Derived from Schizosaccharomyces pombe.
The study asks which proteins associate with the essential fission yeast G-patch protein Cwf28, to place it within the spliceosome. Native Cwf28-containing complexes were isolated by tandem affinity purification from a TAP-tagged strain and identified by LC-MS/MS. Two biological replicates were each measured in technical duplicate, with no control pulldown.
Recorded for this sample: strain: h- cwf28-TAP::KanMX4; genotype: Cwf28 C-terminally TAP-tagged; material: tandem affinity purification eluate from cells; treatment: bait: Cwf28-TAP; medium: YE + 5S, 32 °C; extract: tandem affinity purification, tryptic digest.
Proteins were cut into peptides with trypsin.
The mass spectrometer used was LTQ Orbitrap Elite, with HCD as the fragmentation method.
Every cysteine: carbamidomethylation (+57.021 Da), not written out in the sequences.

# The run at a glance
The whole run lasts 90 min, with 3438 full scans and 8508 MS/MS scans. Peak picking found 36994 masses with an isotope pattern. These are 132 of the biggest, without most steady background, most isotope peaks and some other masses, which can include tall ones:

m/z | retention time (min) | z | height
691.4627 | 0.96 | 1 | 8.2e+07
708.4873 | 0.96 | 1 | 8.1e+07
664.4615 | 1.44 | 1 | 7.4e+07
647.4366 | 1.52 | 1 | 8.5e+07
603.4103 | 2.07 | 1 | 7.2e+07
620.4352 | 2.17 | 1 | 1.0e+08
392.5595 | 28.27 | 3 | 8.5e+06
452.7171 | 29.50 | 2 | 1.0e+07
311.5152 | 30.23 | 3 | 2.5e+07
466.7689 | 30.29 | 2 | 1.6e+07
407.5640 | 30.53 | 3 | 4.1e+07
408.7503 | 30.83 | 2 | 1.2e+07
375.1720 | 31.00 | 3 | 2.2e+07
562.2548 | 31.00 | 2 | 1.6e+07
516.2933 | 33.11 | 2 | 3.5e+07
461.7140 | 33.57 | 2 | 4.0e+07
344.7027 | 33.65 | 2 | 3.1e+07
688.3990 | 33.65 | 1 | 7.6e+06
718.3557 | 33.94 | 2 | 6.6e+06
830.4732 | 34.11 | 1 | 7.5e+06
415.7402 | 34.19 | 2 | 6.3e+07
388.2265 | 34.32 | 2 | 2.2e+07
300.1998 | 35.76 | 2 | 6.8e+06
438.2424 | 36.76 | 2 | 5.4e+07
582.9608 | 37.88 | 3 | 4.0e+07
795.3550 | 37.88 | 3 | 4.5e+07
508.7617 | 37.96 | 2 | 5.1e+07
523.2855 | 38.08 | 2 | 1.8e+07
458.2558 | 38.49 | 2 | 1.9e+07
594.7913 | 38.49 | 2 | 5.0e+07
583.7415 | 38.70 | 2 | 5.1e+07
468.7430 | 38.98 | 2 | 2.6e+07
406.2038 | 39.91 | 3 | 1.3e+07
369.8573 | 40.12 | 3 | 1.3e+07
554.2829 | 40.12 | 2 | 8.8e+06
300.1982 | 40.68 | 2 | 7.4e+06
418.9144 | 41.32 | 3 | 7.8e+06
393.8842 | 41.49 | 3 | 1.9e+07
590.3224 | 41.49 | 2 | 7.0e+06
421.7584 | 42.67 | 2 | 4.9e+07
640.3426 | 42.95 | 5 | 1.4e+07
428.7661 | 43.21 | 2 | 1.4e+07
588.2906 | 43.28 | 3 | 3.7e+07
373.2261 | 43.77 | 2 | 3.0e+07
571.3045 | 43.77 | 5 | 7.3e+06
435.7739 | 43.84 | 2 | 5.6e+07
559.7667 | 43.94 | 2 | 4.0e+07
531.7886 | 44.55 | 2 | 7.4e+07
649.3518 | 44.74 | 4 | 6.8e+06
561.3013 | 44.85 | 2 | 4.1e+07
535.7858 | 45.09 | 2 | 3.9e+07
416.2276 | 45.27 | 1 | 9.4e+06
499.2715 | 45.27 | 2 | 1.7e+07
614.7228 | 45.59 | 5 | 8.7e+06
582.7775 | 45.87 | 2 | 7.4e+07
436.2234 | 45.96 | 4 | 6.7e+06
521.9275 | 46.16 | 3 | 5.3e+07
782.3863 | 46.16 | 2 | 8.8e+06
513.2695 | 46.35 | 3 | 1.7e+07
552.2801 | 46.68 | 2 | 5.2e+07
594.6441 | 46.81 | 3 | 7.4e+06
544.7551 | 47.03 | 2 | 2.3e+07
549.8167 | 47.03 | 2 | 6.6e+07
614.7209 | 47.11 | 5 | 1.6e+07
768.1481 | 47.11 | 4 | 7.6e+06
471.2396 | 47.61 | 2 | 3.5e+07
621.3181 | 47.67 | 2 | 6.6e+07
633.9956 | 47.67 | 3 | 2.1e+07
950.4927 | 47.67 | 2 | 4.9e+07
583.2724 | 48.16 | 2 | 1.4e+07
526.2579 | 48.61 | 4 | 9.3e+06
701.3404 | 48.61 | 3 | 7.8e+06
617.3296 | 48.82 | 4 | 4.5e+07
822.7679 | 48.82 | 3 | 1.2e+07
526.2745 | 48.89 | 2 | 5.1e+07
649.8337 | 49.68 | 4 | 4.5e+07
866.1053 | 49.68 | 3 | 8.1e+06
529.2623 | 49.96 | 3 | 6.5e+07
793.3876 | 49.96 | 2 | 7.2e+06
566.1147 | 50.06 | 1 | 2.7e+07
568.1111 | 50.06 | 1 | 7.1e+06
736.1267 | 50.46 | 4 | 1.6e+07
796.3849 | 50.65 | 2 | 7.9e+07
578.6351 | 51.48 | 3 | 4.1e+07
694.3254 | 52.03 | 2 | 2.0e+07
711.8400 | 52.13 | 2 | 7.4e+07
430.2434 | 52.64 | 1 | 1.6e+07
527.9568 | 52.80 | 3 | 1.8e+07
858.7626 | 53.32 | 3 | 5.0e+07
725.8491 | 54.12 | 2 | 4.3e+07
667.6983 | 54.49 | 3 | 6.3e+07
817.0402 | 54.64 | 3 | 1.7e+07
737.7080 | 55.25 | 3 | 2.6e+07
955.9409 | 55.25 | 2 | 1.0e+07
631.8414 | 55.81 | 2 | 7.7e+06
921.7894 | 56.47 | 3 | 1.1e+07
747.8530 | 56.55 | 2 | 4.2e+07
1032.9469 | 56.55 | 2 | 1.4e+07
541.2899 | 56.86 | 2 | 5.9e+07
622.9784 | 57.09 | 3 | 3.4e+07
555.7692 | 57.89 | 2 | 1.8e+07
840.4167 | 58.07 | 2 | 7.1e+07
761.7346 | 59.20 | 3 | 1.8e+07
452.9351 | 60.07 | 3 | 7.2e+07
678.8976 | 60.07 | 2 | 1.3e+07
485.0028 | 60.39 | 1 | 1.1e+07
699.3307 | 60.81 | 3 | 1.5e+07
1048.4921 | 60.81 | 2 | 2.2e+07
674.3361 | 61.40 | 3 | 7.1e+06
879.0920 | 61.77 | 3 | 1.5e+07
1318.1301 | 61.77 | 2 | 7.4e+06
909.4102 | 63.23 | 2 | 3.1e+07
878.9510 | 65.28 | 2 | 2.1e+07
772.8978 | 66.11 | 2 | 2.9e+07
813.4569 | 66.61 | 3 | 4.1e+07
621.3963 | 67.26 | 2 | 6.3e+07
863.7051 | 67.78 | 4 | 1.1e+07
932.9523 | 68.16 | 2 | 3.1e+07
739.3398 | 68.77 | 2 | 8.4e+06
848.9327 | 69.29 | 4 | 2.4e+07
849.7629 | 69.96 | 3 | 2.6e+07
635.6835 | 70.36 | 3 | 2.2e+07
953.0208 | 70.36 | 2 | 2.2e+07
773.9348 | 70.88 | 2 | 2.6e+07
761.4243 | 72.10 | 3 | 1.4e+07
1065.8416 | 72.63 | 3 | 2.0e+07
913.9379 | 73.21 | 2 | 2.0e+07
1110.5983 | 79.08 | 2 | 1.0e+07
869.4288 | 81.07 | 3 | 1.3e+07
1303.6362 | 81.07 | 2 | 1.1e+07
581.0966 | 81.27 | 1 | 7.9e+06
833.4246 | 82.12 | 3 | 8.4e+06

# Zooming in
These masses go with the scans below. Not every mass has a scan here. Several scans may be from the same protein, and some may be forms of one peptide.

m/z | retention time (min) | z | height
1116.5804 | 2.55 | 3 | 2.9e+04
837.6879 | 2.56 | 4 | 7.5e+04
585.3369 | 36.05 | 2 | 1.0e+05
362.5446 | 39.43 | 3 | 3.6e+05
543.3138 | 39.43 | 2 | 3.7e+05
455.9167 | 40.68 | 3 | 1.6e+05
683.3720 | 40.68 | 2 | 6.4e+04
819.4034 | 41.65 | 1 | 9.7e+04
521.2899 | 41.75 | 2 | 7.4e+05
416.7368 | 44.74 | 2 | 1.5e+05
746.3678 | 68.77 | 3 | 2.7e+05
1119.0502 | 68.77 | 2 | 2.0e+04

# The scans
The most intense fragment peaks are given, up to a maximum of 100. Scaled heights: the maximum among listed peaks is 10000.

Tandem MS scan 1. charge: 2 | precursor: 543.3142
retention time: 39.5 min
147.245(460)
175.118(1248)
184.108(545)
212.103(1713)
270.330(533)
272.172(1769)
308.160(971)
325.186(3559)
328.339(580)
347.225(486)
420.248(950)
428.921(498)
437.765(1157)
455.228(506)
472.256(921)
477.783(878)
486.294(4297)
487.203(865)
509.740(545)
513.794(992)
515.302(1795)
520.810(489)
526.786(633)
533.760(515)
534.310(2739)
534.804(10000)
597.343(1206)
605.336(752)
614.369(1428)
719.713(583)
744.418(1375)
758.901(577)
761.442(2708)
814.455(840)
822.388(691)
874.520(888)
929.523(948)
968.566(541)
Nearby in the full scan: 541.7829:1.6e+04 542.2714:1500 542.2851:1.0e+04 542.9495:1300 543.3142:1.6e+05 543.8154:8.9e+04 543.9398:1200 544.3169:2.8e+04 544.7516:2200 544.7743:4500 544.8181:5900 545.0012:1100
Annotated peaks: [(175.118, "y1"), (184.108, "a2"), (212.103, "b2"), (272.172, "y2"), (308.160, "b3-NH3"), (325.186, "b3"), (437.765, "y7++"), (455.228, "b4-NH3"), (472.256, "b4"), (477.783, "y8-NH3++"), (486.294, "y8++"), (515.302, "y4"), (534.310, "parent-H2O++"), (534.804, "parent-NH3++"), (597.343, "y5-NH3"), (614.369, "y5"), (744.418, "y6-NH3"), (761.442, "y6"), (814.455, "b7"), (874.520, "y7")]
Candidate peptides: {"NPLFVSRPR": 0.99}

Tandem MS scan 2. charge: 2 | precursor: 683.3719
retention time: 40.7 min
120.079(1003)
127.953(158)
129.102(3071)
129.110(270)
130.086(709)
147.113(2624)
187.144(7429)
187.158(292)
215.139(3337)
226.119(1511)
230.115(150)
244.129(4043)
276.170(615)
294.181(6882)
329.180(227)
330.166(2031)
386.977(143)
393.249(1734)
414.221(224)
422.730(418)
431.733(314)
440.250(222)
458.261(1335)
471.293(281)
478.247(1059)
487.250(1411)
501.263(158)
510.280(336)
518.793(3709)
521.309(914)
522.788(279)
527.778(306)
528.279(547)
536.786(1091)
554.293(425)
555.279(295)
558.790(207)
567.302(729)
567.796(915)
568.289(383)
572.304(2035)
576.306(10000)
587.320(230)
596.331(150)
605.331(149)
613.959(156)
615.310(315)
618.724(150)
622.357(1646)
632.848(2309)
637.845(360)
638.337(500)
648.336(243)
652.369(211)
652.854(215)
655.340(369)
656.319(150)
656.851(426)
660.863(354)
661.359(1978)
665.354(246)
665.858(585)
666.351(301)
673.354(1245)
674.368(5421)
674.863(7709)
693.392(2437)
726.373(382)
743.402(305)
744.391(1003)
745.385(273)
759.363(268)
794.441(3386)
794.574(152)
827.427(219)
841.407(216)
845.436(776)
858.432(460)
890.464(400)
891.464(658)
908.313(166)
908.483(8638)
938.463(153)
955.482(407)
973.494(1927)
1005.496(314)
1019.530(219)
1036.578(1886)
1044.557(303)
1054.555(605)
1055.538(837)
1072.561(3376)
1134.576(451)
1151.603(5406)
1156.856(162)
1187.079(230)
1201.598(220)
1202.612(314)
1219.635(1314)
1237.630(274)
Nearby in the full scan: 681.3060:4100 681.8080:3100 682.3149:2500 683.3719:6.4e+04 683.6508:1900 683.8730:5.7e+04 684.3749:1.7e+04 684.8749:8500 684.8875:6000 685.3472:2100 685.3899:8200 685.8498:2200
Annotated peaks: [(120.079, "immonium F"), (129.102, "y1-H2O"), (130.086, "y1-NH3"), (147.113, "y1"), (187.144, "a2"), (215.139, "b2"), (230.115, "int(TQ)"), (244.129, "int(DK)"), (276.170, "y2-H2O"), (294.181, "y2"), (329.180, "int(TQV)"), (330.166, "b3"), (393.249, "y3"), (414.221, "b8-H2O++"), (440.250, "b4-H2O"), (458.261, "b4"), (478.247, "b9-H2O++"), (487.250, "b9++"), (510.280, "y9-NH3++"), (518.793, "y9++"), (521.309, "y4"), (527.778, "b10-H2O++"), (536.786, "b10++"), (554.293, "b5-H2O"), (555.279, "b5-NH3"), (567.302, "y10-H2O++"), (567.796, "y10-NH3++"), (572.304, "b5"), (576.306, "y10++"), (605.331, "y5-NH3"), (622.357, "y5"), (632.848, "y11++"), (655.340, "b6-H2O"), (656.319, "b6-NH3"), (673.354, "b6"), (674.368, "parent-H2O++"), (674.863, "parent-NH3++"), (693.392, "y6"), (726.373, "b7-H2O"), (744.391, "b7"), (794.441, "y7"), (827.427, "b8-H2O"), (845.436, "b8"), (891.464, "y8-NH3"), (908.483, "y8"), (955.482, "b9-H2O"), (973.494, "b9"), (1036.578, "y9"), (1054.555, "b10-H2O"), (1055.538, "b10-NH3"), (1072.561, "b10"), (1134.576, "y10-NH3"), (1151.603, "y10"), (1202.612, "b11-NH3"), (1219.635, "b11")]
Candidate peptides: {"TLDKNTATQVFK": 0.99}

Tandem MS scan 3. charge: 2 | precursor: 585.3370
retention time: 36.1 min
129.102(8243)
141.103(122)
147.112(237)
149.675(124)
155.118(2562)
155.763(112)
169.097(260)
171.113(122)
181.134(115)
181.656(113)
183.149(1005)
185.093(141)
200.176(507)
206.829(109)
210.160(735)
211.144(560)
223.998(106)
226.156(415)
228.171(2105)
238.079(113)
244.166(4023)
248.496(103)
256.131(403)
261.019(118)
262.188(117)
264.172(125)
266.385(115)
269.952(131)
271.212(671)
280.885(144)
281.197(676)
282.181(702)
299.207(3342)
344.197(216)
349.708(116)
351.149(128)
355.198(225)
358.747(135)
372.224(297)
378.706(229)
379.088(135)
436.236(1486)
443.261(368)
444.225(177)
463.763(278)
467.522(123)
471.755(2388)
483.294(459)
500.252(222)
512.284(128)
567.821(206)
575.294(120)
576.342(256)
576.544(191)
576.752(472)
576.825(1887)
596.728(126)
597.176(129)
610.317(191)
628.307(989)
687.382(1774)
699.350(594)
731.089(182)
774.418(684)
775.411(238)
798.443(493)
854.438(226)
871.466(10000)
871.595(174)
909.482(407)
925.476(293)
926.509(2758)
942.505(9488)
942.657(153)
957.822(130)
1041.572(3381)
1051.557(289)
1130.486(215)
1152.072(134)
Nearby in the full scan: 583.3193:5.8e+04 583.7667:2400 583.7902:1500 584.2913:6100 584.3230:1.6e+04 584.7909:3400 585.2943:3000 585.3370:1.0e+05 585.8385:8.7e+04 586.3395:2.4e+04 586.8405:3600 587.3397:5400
Annotated peaks: [(129.102, "y1-H2O"), (141.103, "int(AP-CO)"), (147.112, "y1"), (169.097, "int(AP)"), (171.113, "int(VA)"), (185.093, "int(PS)"), (200.176, "a2"), (210.160, "b2-H2O"), (211.144, "b2-NH3"), (226.156, "y2-H2O"), (228.171, "b2"), (244.166, "y2"), (256.131, "int(APS)"), (271.212, "a3"), (281.197, "b3-H2O"), (282.181, "b3-NH3"), (299.207, "b3"), (344.197, "y6++"), (355.198, "y3-NH3"), (372.224, "y3"), (378.706, "y7-H2O++"), (436.236, "y8++"), (443.261, "y4"), (444.225, "int(PFAQ)"), (463.763, "b9++"), (471.755, "y9++"), (483.294, "b5"), (500.252, "int(PSPFA)"), (512.284, "b10++"), (576.825, "parent-NH3++"), (628.307, "int(PSPFAQ)"), (687.382, "y6"), (774.418, "y7"), (798.443, "b8"), (854.438, "y8-NH3"), (871.466, "y8"), (909.482, "b9-NH3"), (925.476, "y9-NH3"), (926.509, "b9"), (942.505, "y9"), (1041.572, "y10")]
Candidate peptides: {"KVAPSPFAQPK": 0.99}

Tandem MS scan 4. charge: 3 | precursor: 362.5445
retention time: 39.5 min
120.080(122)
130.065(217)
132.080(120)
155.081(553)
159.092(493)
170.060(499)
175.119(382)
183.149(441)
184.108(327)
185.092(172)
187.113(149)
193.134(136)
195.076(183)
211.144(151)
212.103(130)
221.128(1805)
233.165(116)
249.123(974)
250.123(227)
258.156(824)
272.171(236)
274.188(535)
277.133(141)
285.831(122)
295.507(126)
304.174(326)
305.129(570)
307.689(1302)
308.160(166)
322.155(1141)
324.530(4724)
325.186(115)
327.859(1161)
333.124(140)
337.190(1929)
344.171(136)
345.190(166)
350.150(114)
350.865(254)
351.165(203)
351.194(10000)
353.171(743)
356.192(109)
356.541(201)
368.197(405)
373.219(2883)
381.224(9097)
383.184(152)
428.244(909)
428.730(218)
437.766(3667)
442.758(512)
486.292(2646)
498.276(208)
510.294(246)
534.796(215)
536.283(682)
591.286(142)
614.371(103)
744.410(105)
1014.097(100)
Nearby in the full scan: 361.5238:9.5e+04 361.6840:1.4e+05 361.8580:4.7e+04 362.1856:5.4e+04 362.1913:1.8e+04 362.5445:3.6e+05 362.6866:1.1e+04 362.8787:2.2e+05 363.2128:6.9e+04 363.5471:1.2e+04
Same neutral mass as scan 1, in a different charge state and at about the same time. Recurring here: that scan's b2, b3, y1, y2, y5, y7++ and y8++.
Annotated peaks: [(120.080, "immonium F"), (175.119, "y1"), (184.108, "a2"), (195.076, "b2-NH3"), (212.103, "b2"), (258.156, "y4++"), (272.171, "y2"), (307.689, "y5++"), (308.160, "b3-NH3"), (324.530, "y8+++"), (325.186, "b3"), (356.541, "parent-H2O+++"), (381.224, "y6++"), (437.766, "y7++"), (486.292, "y8++"), (498.276, "y4-NH3"), (614.371, "y5"), (744.410, "y6-NH3")]
Candidate peptides: {"NPLFVSRPR": 0.99}

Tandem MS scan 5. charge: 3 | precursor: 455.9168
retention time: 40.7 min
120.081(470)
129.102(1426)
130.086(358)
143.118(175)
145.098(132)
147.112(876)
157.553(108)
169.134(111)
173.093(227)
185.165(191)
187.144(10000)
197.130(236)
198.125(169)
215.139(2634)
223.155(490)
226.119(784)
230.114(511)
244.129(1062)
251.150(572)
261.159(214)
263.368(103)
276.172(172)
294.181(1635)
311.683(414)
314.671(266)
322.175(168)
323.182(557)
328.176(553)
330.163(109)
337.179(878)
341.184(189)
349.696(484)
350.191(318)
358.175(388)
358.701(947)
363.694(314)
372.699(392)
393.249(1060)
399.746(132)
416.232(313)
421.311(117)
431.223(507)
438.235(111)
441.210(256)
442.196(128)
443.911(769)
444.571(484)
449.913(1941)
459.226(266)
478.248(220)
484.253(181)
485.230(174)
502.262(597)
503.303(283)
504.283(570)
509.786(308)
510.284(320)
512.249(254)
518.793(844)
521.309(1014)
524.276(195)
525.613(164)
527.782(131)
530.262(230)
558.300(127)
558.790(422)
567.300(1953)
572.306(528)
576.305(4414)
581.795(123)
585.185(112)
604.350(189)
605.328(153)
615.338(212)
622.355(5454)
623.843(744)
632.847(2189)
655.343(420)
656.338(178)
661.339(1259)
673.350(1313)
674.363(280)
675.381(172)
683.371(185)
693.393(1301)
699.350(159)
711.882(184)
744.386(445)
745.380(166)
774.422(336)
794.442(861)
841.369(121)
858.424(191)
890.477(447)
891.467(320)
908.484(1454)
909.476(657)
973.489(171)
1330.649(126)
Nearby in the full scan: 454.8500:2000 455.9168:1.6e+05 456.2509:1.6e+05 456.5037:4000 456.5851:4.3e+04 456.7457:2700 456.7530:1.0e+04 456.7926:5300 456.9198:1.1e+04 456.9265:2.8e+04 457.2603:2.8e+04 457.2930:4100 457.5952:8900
Same neutral mass as scan 2, in a different charge state and at about the same time. The peaks in common include that scan's y4, y5, y6, y7, y8, y9++, y10++ and y11++.
Annotated peaks: [(120.081, "immonium F"), (129.102, "y1-H2O"), (130.086, "y1-NH3"), (145.098, "int(TA-CO)"), (147.112, "y1"), (173.093, "int(TA)"), (187.144, "a2"), (197.130, "y3++"), (215.139, "b2"), (230.114, "int(TQ)"), (244.129, "int(DK)"), (261.159, "y4++"), (276.172, "y2-H2O"), (294.181, "y2"), (311.683, "y5++"), (328.176, "b6-H2O++"), (330.163, "b3"), (337.179, "b6++"), (358.175, "int(DKN)"), (363.694, "b7-H2O++"), (372.699, "b7++"), (393.249, "y3"), (449.913, "parent-H2O+++"), (478.248, "b9-H2O++"), (504.283, "y4-NH3"), (509.786, "y9-H2O++"), (510.284, "y9-NH3++"), (518.793, "y9++"), (521.309, "y4"), (527.782, "b10-H2O++"), (567.300, "y10-H2O++"), (572.306, "b5"), (576.305, "y10++"), (604.350, "y5-H2O"), (605.328, "y5-NH3"), (622.355, "y5"), (623.843, "y11-H2O++"), (632.847, "y11++"), (655.343, "b6-H2O"), (673.350, "b6"), (675.381, "y6-H2O"), (683.371, "parent++"), (693.393, "y6"), (744.386, "b7"), (794.442, "y7"), (890.477, "y8-H2O"), (908.484, "y8"), (973.489, "b9")]
Candidate peptides: {"TLDKNTATQVFK": 0.99}

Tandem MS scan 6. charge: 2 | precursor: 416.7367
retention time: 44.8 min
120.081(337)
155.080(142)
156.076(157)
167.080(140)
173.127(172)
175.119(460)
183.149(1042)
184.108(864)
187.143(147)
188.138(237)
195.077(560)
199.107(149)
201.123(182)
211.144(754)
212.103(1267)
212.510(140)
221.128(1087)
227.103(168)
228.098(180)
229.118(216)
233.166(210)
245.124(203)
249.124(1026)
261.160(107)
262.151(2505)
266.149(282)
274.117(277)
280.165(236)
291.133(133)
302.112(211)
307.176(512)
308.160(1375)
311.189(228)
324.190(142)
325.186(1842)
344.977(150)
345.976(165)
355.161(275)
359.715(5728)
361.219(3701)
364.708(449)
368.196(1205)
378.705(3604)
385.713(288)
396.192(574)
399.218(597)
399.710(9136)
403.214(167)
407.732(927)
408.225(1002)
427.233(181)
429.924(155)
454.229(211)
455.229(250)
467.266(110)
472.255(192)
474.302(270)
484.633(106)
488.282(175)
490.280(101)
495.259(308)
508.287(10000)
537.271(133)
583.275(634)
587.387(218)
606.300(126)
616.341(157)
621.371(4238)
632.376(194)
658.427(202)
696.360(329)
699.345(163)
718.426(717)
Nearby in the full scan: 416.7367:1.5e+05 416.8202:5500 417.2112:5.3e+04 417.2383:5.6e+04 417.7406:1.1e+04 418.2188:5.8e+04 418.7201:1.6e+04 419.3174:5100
Compared with scan 4, the neutral mass is about 253.15 Da lighter. Shared peaks include that scan's b2, b3 and y1. Moved by the same mass, divided by the ion's charge: that scan's y5 to 361.219 (y3 here), y7++ to 311.189 (y5++ here), y8++ to 359.715 (y6++ here).
Annotated peaks: [(120.081, "immonium F"), (175.119, "y1"), (183.149, "int(PL-CO)"), (184.108, "a2"), (195.077, "b2-NH3"), (211.144, "int(PL)"), (212.103, "b2"), (233.166, "int(LF-CO)"), (245.124, "y2-NH3"), (261.160, "int(LF)"), (262.151, "y2"), (307.176, "b3-H2O"), (308.160, "b3-NH3"), (311.189, "y5++"), (325.186, "b3"), (359.715, "y6++"), (361.219, "y3"), (407.732, "parent-H2O++"), (408.225, "parent-NH3++"), (455.229, "b4-NH3"), (472.255, "b4"), (490.280, "y4-H2O"), (508.287, "y4"), (621.371, "y5"), (718.426, "y6")]
Candidate peptides: {"NPLFVSR": 0.99}

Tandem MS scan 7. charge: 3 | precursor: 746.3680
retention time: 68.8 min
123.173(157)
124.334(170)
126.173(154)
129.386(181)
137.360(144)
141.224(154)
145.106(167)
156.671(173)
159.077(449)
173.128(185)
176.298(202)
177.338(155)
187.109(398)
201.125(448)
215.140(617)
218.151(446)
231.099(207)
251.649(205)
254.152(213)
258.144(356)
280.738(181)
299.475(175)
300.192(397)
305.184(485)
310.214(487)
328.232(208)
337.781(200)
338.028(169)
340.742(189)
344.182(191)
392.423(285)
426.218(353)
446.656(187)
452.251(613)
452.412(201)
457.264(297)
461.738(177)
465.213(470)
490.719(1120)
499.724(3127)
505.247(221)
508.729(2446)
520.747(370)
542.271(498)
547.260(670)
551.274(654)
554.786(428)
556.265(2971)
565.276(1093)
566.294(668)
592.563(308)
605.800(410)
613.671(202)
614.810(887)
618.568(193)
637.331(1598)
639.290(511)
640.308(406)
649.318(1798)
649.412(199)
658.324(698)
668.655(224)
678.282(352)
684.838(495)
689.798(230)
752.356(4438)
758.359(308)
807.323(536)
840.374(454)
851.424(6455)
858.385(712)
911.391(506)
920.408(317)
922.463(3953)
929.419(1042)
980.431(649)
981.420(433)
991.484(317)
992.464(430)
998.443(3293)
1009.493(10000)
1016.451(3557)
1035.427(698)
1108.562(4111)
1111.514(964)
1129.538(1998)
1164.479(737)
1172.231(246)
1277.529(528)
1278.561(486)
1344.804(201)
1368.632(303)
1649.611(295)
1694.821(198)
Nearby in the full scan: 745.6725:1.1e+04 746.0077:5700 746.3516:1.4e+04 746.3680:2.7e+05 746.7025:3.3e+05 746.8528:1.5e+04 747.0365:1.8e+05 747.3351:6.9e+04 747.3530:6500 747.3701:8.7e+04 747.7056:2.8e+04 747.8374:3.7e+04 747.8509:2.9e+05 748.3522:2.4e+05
Annotated peaks: [(159.077, "int(AS)"), (187.109, "int(VS)"), (201.125, "y2-NH3"), (218.151, "y2"), (231.099, "a2"), (258.144, "int(VSA)"), (300.192, "int(SIV)"), (305.184, "y3"), (426.218, "y8++"), (452.251, "y4"), (461.738, "y9++"), (465.213, "b8++"), (499.724, "b9-H2O++"), (505.247, "y10++"), (508.729, "b9++"), (554.786, "y11++"), (556.265, "b10-H2O++"), (565.276, "b10++"), (566.294, "y5"), (605.800, "b11-H2O++"), (614.810, "b11++"), (637.331, "y6"), (649.318, "b12-H2O++"), (658.324, "b12++"), (684.838, "b13-H2O++"), (752.356, "y7"), (840.374, "b7-H2O"), (851.424, "y8"), (858.385, "b7"), (922.463, "y9"), (929.419, "b8"), (991.484, "y10-H2O"), (992.464, "y10-NH3"), (998.443, "b9-H2O"), (1009.493, "y10"), (1016.451, "b9"), (1108.562, "y11"), (1111.514, "b10-H2O"), (1129.538, "b10")]
Candidate peptides: {"EEDKNELASIVSAVDANFSAK": 0.99}
Likely also present: LTLEDLEDSWDR/2 at m/z 746.35, with b2 215.140, b4 457.264, y5 678.282, y6 807.323, y7 920.408, y9 1164.479

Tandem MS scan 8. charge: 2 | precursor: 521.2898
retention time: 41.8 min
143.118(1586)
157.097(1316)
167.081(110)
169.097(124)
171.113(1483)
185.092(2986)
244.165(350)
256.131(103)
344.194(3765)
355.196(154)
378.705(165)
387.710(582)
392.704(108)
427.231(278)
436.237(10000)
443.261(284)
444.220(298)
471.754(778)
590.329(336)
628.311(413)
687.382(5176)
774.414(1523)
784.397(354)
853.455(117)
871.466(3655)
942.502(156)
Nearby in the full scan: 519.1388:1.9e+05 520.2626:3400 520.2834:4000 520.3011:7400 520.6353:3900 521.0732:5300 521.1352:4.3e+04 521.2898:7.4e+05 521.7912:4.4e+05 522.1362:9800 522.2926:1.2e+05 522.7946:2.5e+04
Relative to scan 3, the neutral mass is about 128.09 Da lighter. Recurring here: scan 3's y4, y6, y6++, y7, y8, y8++, y9 and y9++. Moved by the same mass: scan 3's b3 to 171.113 (b2 here), b5 to 355.196 (b4 here).
Annotated peaks: [(143.118, "a2"), (157.097, "int(PS-CO)"), (167.081, "int(PS-H2O)"), (169.097, "int(AP)"), (171.113, "b2"), (185.092, "int(PS)"), (244.165, "y2"), (256.131, "int(APS)"), (344.194, "y6++"), (355.196, "b4"), (378.705, "y7-H2O++"), (387.710, "y7++"), (427.231, "y8-H2O++"), (436.237, "y8++"), (443.261, "y4"), (444.220, "int(PFAQ)"), (471.754, "y9++"), (590.329, "y5"), (628.311, "int(PSPFAQ)"), (687.382, "y6"), (774.414, "y7"), (853.455, "y8-H2O"), (871.466, "y8"), (942.502, "y9")]
Candidate peptides: {"VAPSPFAQPK": 0.99}

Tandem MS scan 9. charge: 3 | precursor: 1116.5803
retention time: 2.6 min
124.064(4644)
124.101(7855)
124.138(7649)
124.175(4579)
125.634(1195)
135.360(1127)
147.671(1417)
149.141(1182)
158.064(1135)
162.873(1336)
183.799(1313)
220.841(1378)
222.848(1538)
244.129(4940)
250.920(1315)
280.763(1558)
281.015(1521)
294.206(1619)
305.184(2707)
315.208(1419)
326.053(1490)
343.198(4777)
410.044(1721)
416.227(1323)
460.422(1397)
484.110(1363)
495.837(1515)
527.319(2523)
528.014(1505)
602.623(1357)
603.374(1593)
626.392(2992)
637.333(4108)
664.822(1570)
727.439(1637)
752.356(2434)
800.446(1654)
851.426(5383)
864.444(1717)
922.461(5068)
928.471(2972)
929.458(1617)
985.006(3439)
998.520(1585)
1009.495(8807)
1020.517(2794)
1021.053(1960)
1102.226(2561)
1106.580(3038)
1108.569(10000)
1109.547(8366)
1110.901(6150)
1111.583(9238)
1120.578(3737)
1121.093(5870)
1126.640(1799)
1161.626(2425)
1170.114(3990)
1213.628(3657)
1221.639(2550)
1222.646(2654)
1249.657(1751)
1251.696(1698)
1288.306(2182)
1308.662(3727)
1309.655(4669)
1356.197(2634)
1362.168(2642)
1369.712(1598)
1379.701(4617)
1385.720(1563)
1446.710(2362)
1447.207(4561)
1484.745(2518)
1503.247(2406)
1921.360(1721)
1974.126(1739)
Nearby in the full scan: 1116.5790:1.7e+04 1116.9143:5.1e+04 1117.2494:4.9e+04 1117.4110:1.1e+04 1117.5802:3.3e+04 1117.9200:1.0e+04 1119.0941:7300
Against scan 7, this peptide measures about 1110.64 Da heavier. Shared peaks include that scan's y3, y6, y7, y8, y9, y10 and y11. Moved by the same mass, divided by the ion's charge: that scan's b8++ to 1020.517 (b19++ here), b10++ to 1120.578 (b21++ here), b11++ to 1170.114 (b22++ here), b12++ to 1213.628 (b23++ here).
Annotated peaks: [(244.129, "b3"), (305.184, "y3"), (343.198, "b4"), (527.319, "b6"), (626.392, "b7"), (637.333, "y6"), (727.439, "b8"), (752.356, "y7"), (851.426, "y8"), (922.461, "y9"), (928.471, "b17++"), (985.006, "b18++"), (1009.495, "y10"), (1020.517, "b19++"), (1108.569, "y11"), (1110.901, "parent-NH3+++"), (1111.583, "b21-H2O++"), (1120.578, "b21++"), (1161.626, "b22-NH3++"), (1170.114, "b22++"), (1213.628, "b23++"), (1221.639, "y12"), (1222.646, "y12 isotope"), (1308.662, "y13"), (1309.655, "y13 isotope"), (1356.197, "b26++"), (1369.712, "b13"), (1379.701, "y14"), (1446.710, "y27++"), (1447.207, "y27++ isotope"), (1484.745, "b14"), (1503.247, "y28++")]
Candidate peptides: {"TAAVLAVTEVREEDKNELASIVSAVDANFSAK": 0.99}

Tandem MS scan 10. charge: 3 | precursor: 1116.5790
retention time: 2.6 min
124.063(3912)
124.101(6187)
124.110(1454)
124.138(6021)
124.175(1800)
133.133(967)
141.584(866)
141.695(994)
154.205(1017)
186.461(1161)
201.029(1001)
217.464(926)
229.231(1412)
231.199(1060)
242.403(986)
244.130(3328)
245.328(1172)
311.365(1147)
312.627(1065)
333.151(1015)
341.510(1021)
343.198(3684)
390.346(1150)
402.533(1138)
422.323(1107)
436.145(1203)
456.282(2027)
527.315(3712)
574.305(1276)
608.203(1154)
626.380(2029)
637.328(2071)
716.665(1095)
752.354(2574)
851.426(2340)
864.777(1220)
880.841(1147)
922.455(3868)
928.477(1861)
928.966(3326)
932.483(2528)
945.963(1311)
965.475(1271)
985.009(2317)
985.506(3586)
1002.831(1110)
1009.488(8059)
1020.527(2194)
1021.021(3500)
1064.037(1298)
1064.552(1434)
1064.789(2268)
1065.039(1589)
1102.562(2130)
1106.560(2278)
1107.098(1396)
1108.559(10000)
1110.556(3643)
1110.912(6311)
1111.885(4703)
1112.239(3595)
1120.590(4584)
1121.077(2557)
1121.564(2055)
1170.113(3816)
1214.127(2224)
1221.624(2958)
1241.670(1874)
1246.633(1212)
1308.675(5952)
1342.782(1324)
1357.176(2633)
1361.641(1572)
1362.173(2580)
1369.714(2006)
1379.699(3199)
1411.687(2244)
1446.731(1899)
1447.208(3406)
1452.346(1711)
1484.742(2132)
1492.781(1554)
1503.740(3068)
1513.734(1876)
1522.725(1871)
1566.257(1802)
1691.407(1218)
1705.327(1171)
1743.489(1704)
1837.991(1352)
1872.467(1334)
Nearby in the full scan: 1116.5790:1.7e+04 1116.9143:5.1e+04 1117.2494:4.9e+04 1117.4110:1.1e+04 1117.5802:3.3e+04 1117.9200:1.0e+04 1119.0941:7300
The same precursor as scan 9 and at about the same time. The peaks in common include scan 9's y8, y9, y10, y11, y12, y13, y14 and y27++.
Annotated peaks: [(244.130, "b3"), (343.198, "b4"), (456.282, "b5"), (527.315, "b6"), (626.380, "b7"), (637.328, "y6"), (752.354, "y7"), (851.426, "y8"), (922.455, "y9"), (928.477, "b17++"), (932.483, "y18++"), (985.009, "b18++"), (985.506, "b18++ isotope"), (1009.488, "y10"), (1020.527, "b19++"), (1021.021, "b19++ isotope"), (1064.037, "b20++"), (1108.559, "y11"), (1110.556, "y21-NH3++"), (1110.912, "parent-NH3+++"), (1120.590, "b21++"), (1170.113, "b22++"), (1221.624, "y12"), (1246.633, "y23++"), (1308.675, "y13"), (1369.714, "b13"), (1379.699, "y14"), (1446.731, "y27++"), (1484.742, "b14"), (1492.781, "y15"), (1513.734, "b29-NH3++")]
Candidate peptides: {"TAAVLAVTEVREEDKNELASIVSAVDANFSAK": 0.99}

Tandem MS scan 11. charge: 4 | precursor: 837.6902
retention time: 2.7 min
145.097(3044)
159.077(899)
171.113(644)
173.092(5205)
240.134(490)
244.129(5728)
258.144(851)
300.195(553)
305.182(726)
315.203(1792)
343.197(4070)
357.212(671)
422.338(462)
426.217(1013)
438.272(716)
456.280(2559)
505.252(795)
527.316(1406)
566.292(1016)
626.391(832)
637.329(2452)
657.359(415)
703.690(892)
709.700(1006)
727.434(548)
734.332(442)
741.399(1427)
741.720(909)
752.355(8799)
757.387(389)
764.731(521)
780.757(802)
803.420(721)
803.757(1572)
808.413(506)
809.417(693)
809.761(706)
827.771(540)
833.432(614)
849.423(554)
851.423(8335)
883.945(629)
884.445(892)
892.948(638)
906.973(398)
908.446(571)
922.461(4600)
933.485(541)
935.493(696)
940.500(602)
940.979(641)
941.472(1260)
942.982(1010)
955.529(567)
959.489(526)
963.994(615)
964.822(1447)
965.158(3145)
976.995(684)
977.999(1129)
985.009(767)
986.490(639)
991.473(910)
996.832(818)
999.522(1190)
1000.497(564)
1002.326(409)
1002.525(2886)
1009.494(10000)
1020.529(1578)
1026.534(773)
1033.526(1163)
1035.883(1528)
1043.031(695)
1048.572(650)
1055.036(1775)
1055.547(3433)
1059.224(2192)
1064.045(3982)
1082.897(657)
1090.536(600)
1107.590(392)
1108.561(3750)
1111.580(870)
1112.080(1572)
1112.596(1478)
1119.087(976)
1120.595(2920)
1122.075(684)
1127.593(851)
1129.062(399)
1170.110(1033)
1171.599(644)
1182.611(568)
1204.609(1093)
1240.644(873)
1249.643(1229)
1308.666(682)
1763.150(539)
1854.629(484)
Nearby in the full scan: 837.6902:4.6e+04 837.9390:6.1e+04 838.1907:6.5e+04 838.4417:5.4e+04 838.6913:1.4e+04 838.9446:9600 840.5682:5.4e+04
Same neutral mass as scan 9, at another charge and at about the same time. The peaks in common include that scan's y3, y6, y7, y8, y9, y10, y11 and y13.
Annotated peaks: [(145.097, "a2"), (159.077, "int(AS)"), (171.113, "int(AV)"), (173.092, "b2"), (240.134, "int(VSA-H2O)"), (244.129, "b3"), (258.144, "int(VSA)"), (305.182, "y3"), (315.203, "a4"), (343.197, "b4"), (357.212, "int(VSAV)"), (426.217, "y8++"), (438.272, "b5-H2O"), (456.280, "b5"), (505.252, "y10++"), (527.316, "b6"), (566.292, "y5"), (626.391, "b7"), (637.329, "y6"), (709.700, "b20+++"), (727.434, "b8"), (752.355, "y7"), (809.417, "b23+++"), (833.432, "parent-NH3++++"), (851.423, "y8"), (922.461, "y9"), (964.822, "y27+++"), (965.158, "y27+++ isotope"), (985.009, "b18++"), (991.473, "y10-H2O"), (1002.525, "y28+++"), (1009.494, "y10"), (1020.529, "b19++"), (1055.036, "b20-H2O++"), (1055.547, "b20-NH3++"), (1059.224, "y30+++"), (1064.045, "b20++"), (1082.897, "y31+++"), (1090.536, "y11-H2O"), (1108.561, "y11"), (1111.580, "b21-H2O++"), (1112.080, "b21-NH3++"), (1120.595, "b21++"), (1170.110, "b22++"), (1204.609, "y12-NH3"), (1240.644, "b24-NH3++"), (1308.666, "y13")]
Candidate peptides: {"TAAVLAVTEVREEDKNELASIVSAVDANFSAK": 0.99}

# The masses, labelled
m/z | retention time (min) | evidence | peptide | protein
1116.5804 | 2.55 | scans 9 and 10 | TAAVLAVTEVREEDKNELASIVSAVDANFSAK | rpl8
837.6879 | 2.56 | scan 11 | TAAVLAVTEVREEDKNELASIVSAVDANFSAK | rpl8
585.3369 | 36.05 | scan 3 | KVAPSPFAQPK | rpl8
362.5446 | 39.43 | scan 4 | NPLFVSRPR | rpl8
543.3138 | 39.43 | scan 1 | NPLFVSRPR | rpl8
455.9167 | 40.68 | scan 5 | TLDKNTATQVFK | rpl8
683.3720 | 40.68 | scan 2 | TLDKNTATQVFK | rpl8
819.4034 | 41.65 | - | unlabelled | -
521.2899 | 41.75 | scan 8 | VAPSPFAQPK | rpl8
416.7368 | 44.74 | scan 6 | NPLFVSR | rpl8
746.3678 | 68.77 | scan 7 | EEDKNELASIVSAVDANFSAK | rpl8
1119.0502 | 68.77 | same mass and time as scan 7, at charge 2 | EEDKNELASIVSAVDANFSAK | rpl8

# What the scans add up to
- Scans 1, 2, 3, 4, 5, 6, 7, 8, 9, 10 and 11: 7 peptides of Large ribosomal subunit protein eL8 (rpl8, O13672). These scans cover residues 7-17, 24-32, 81-92 and 194-225 of its 259 residues.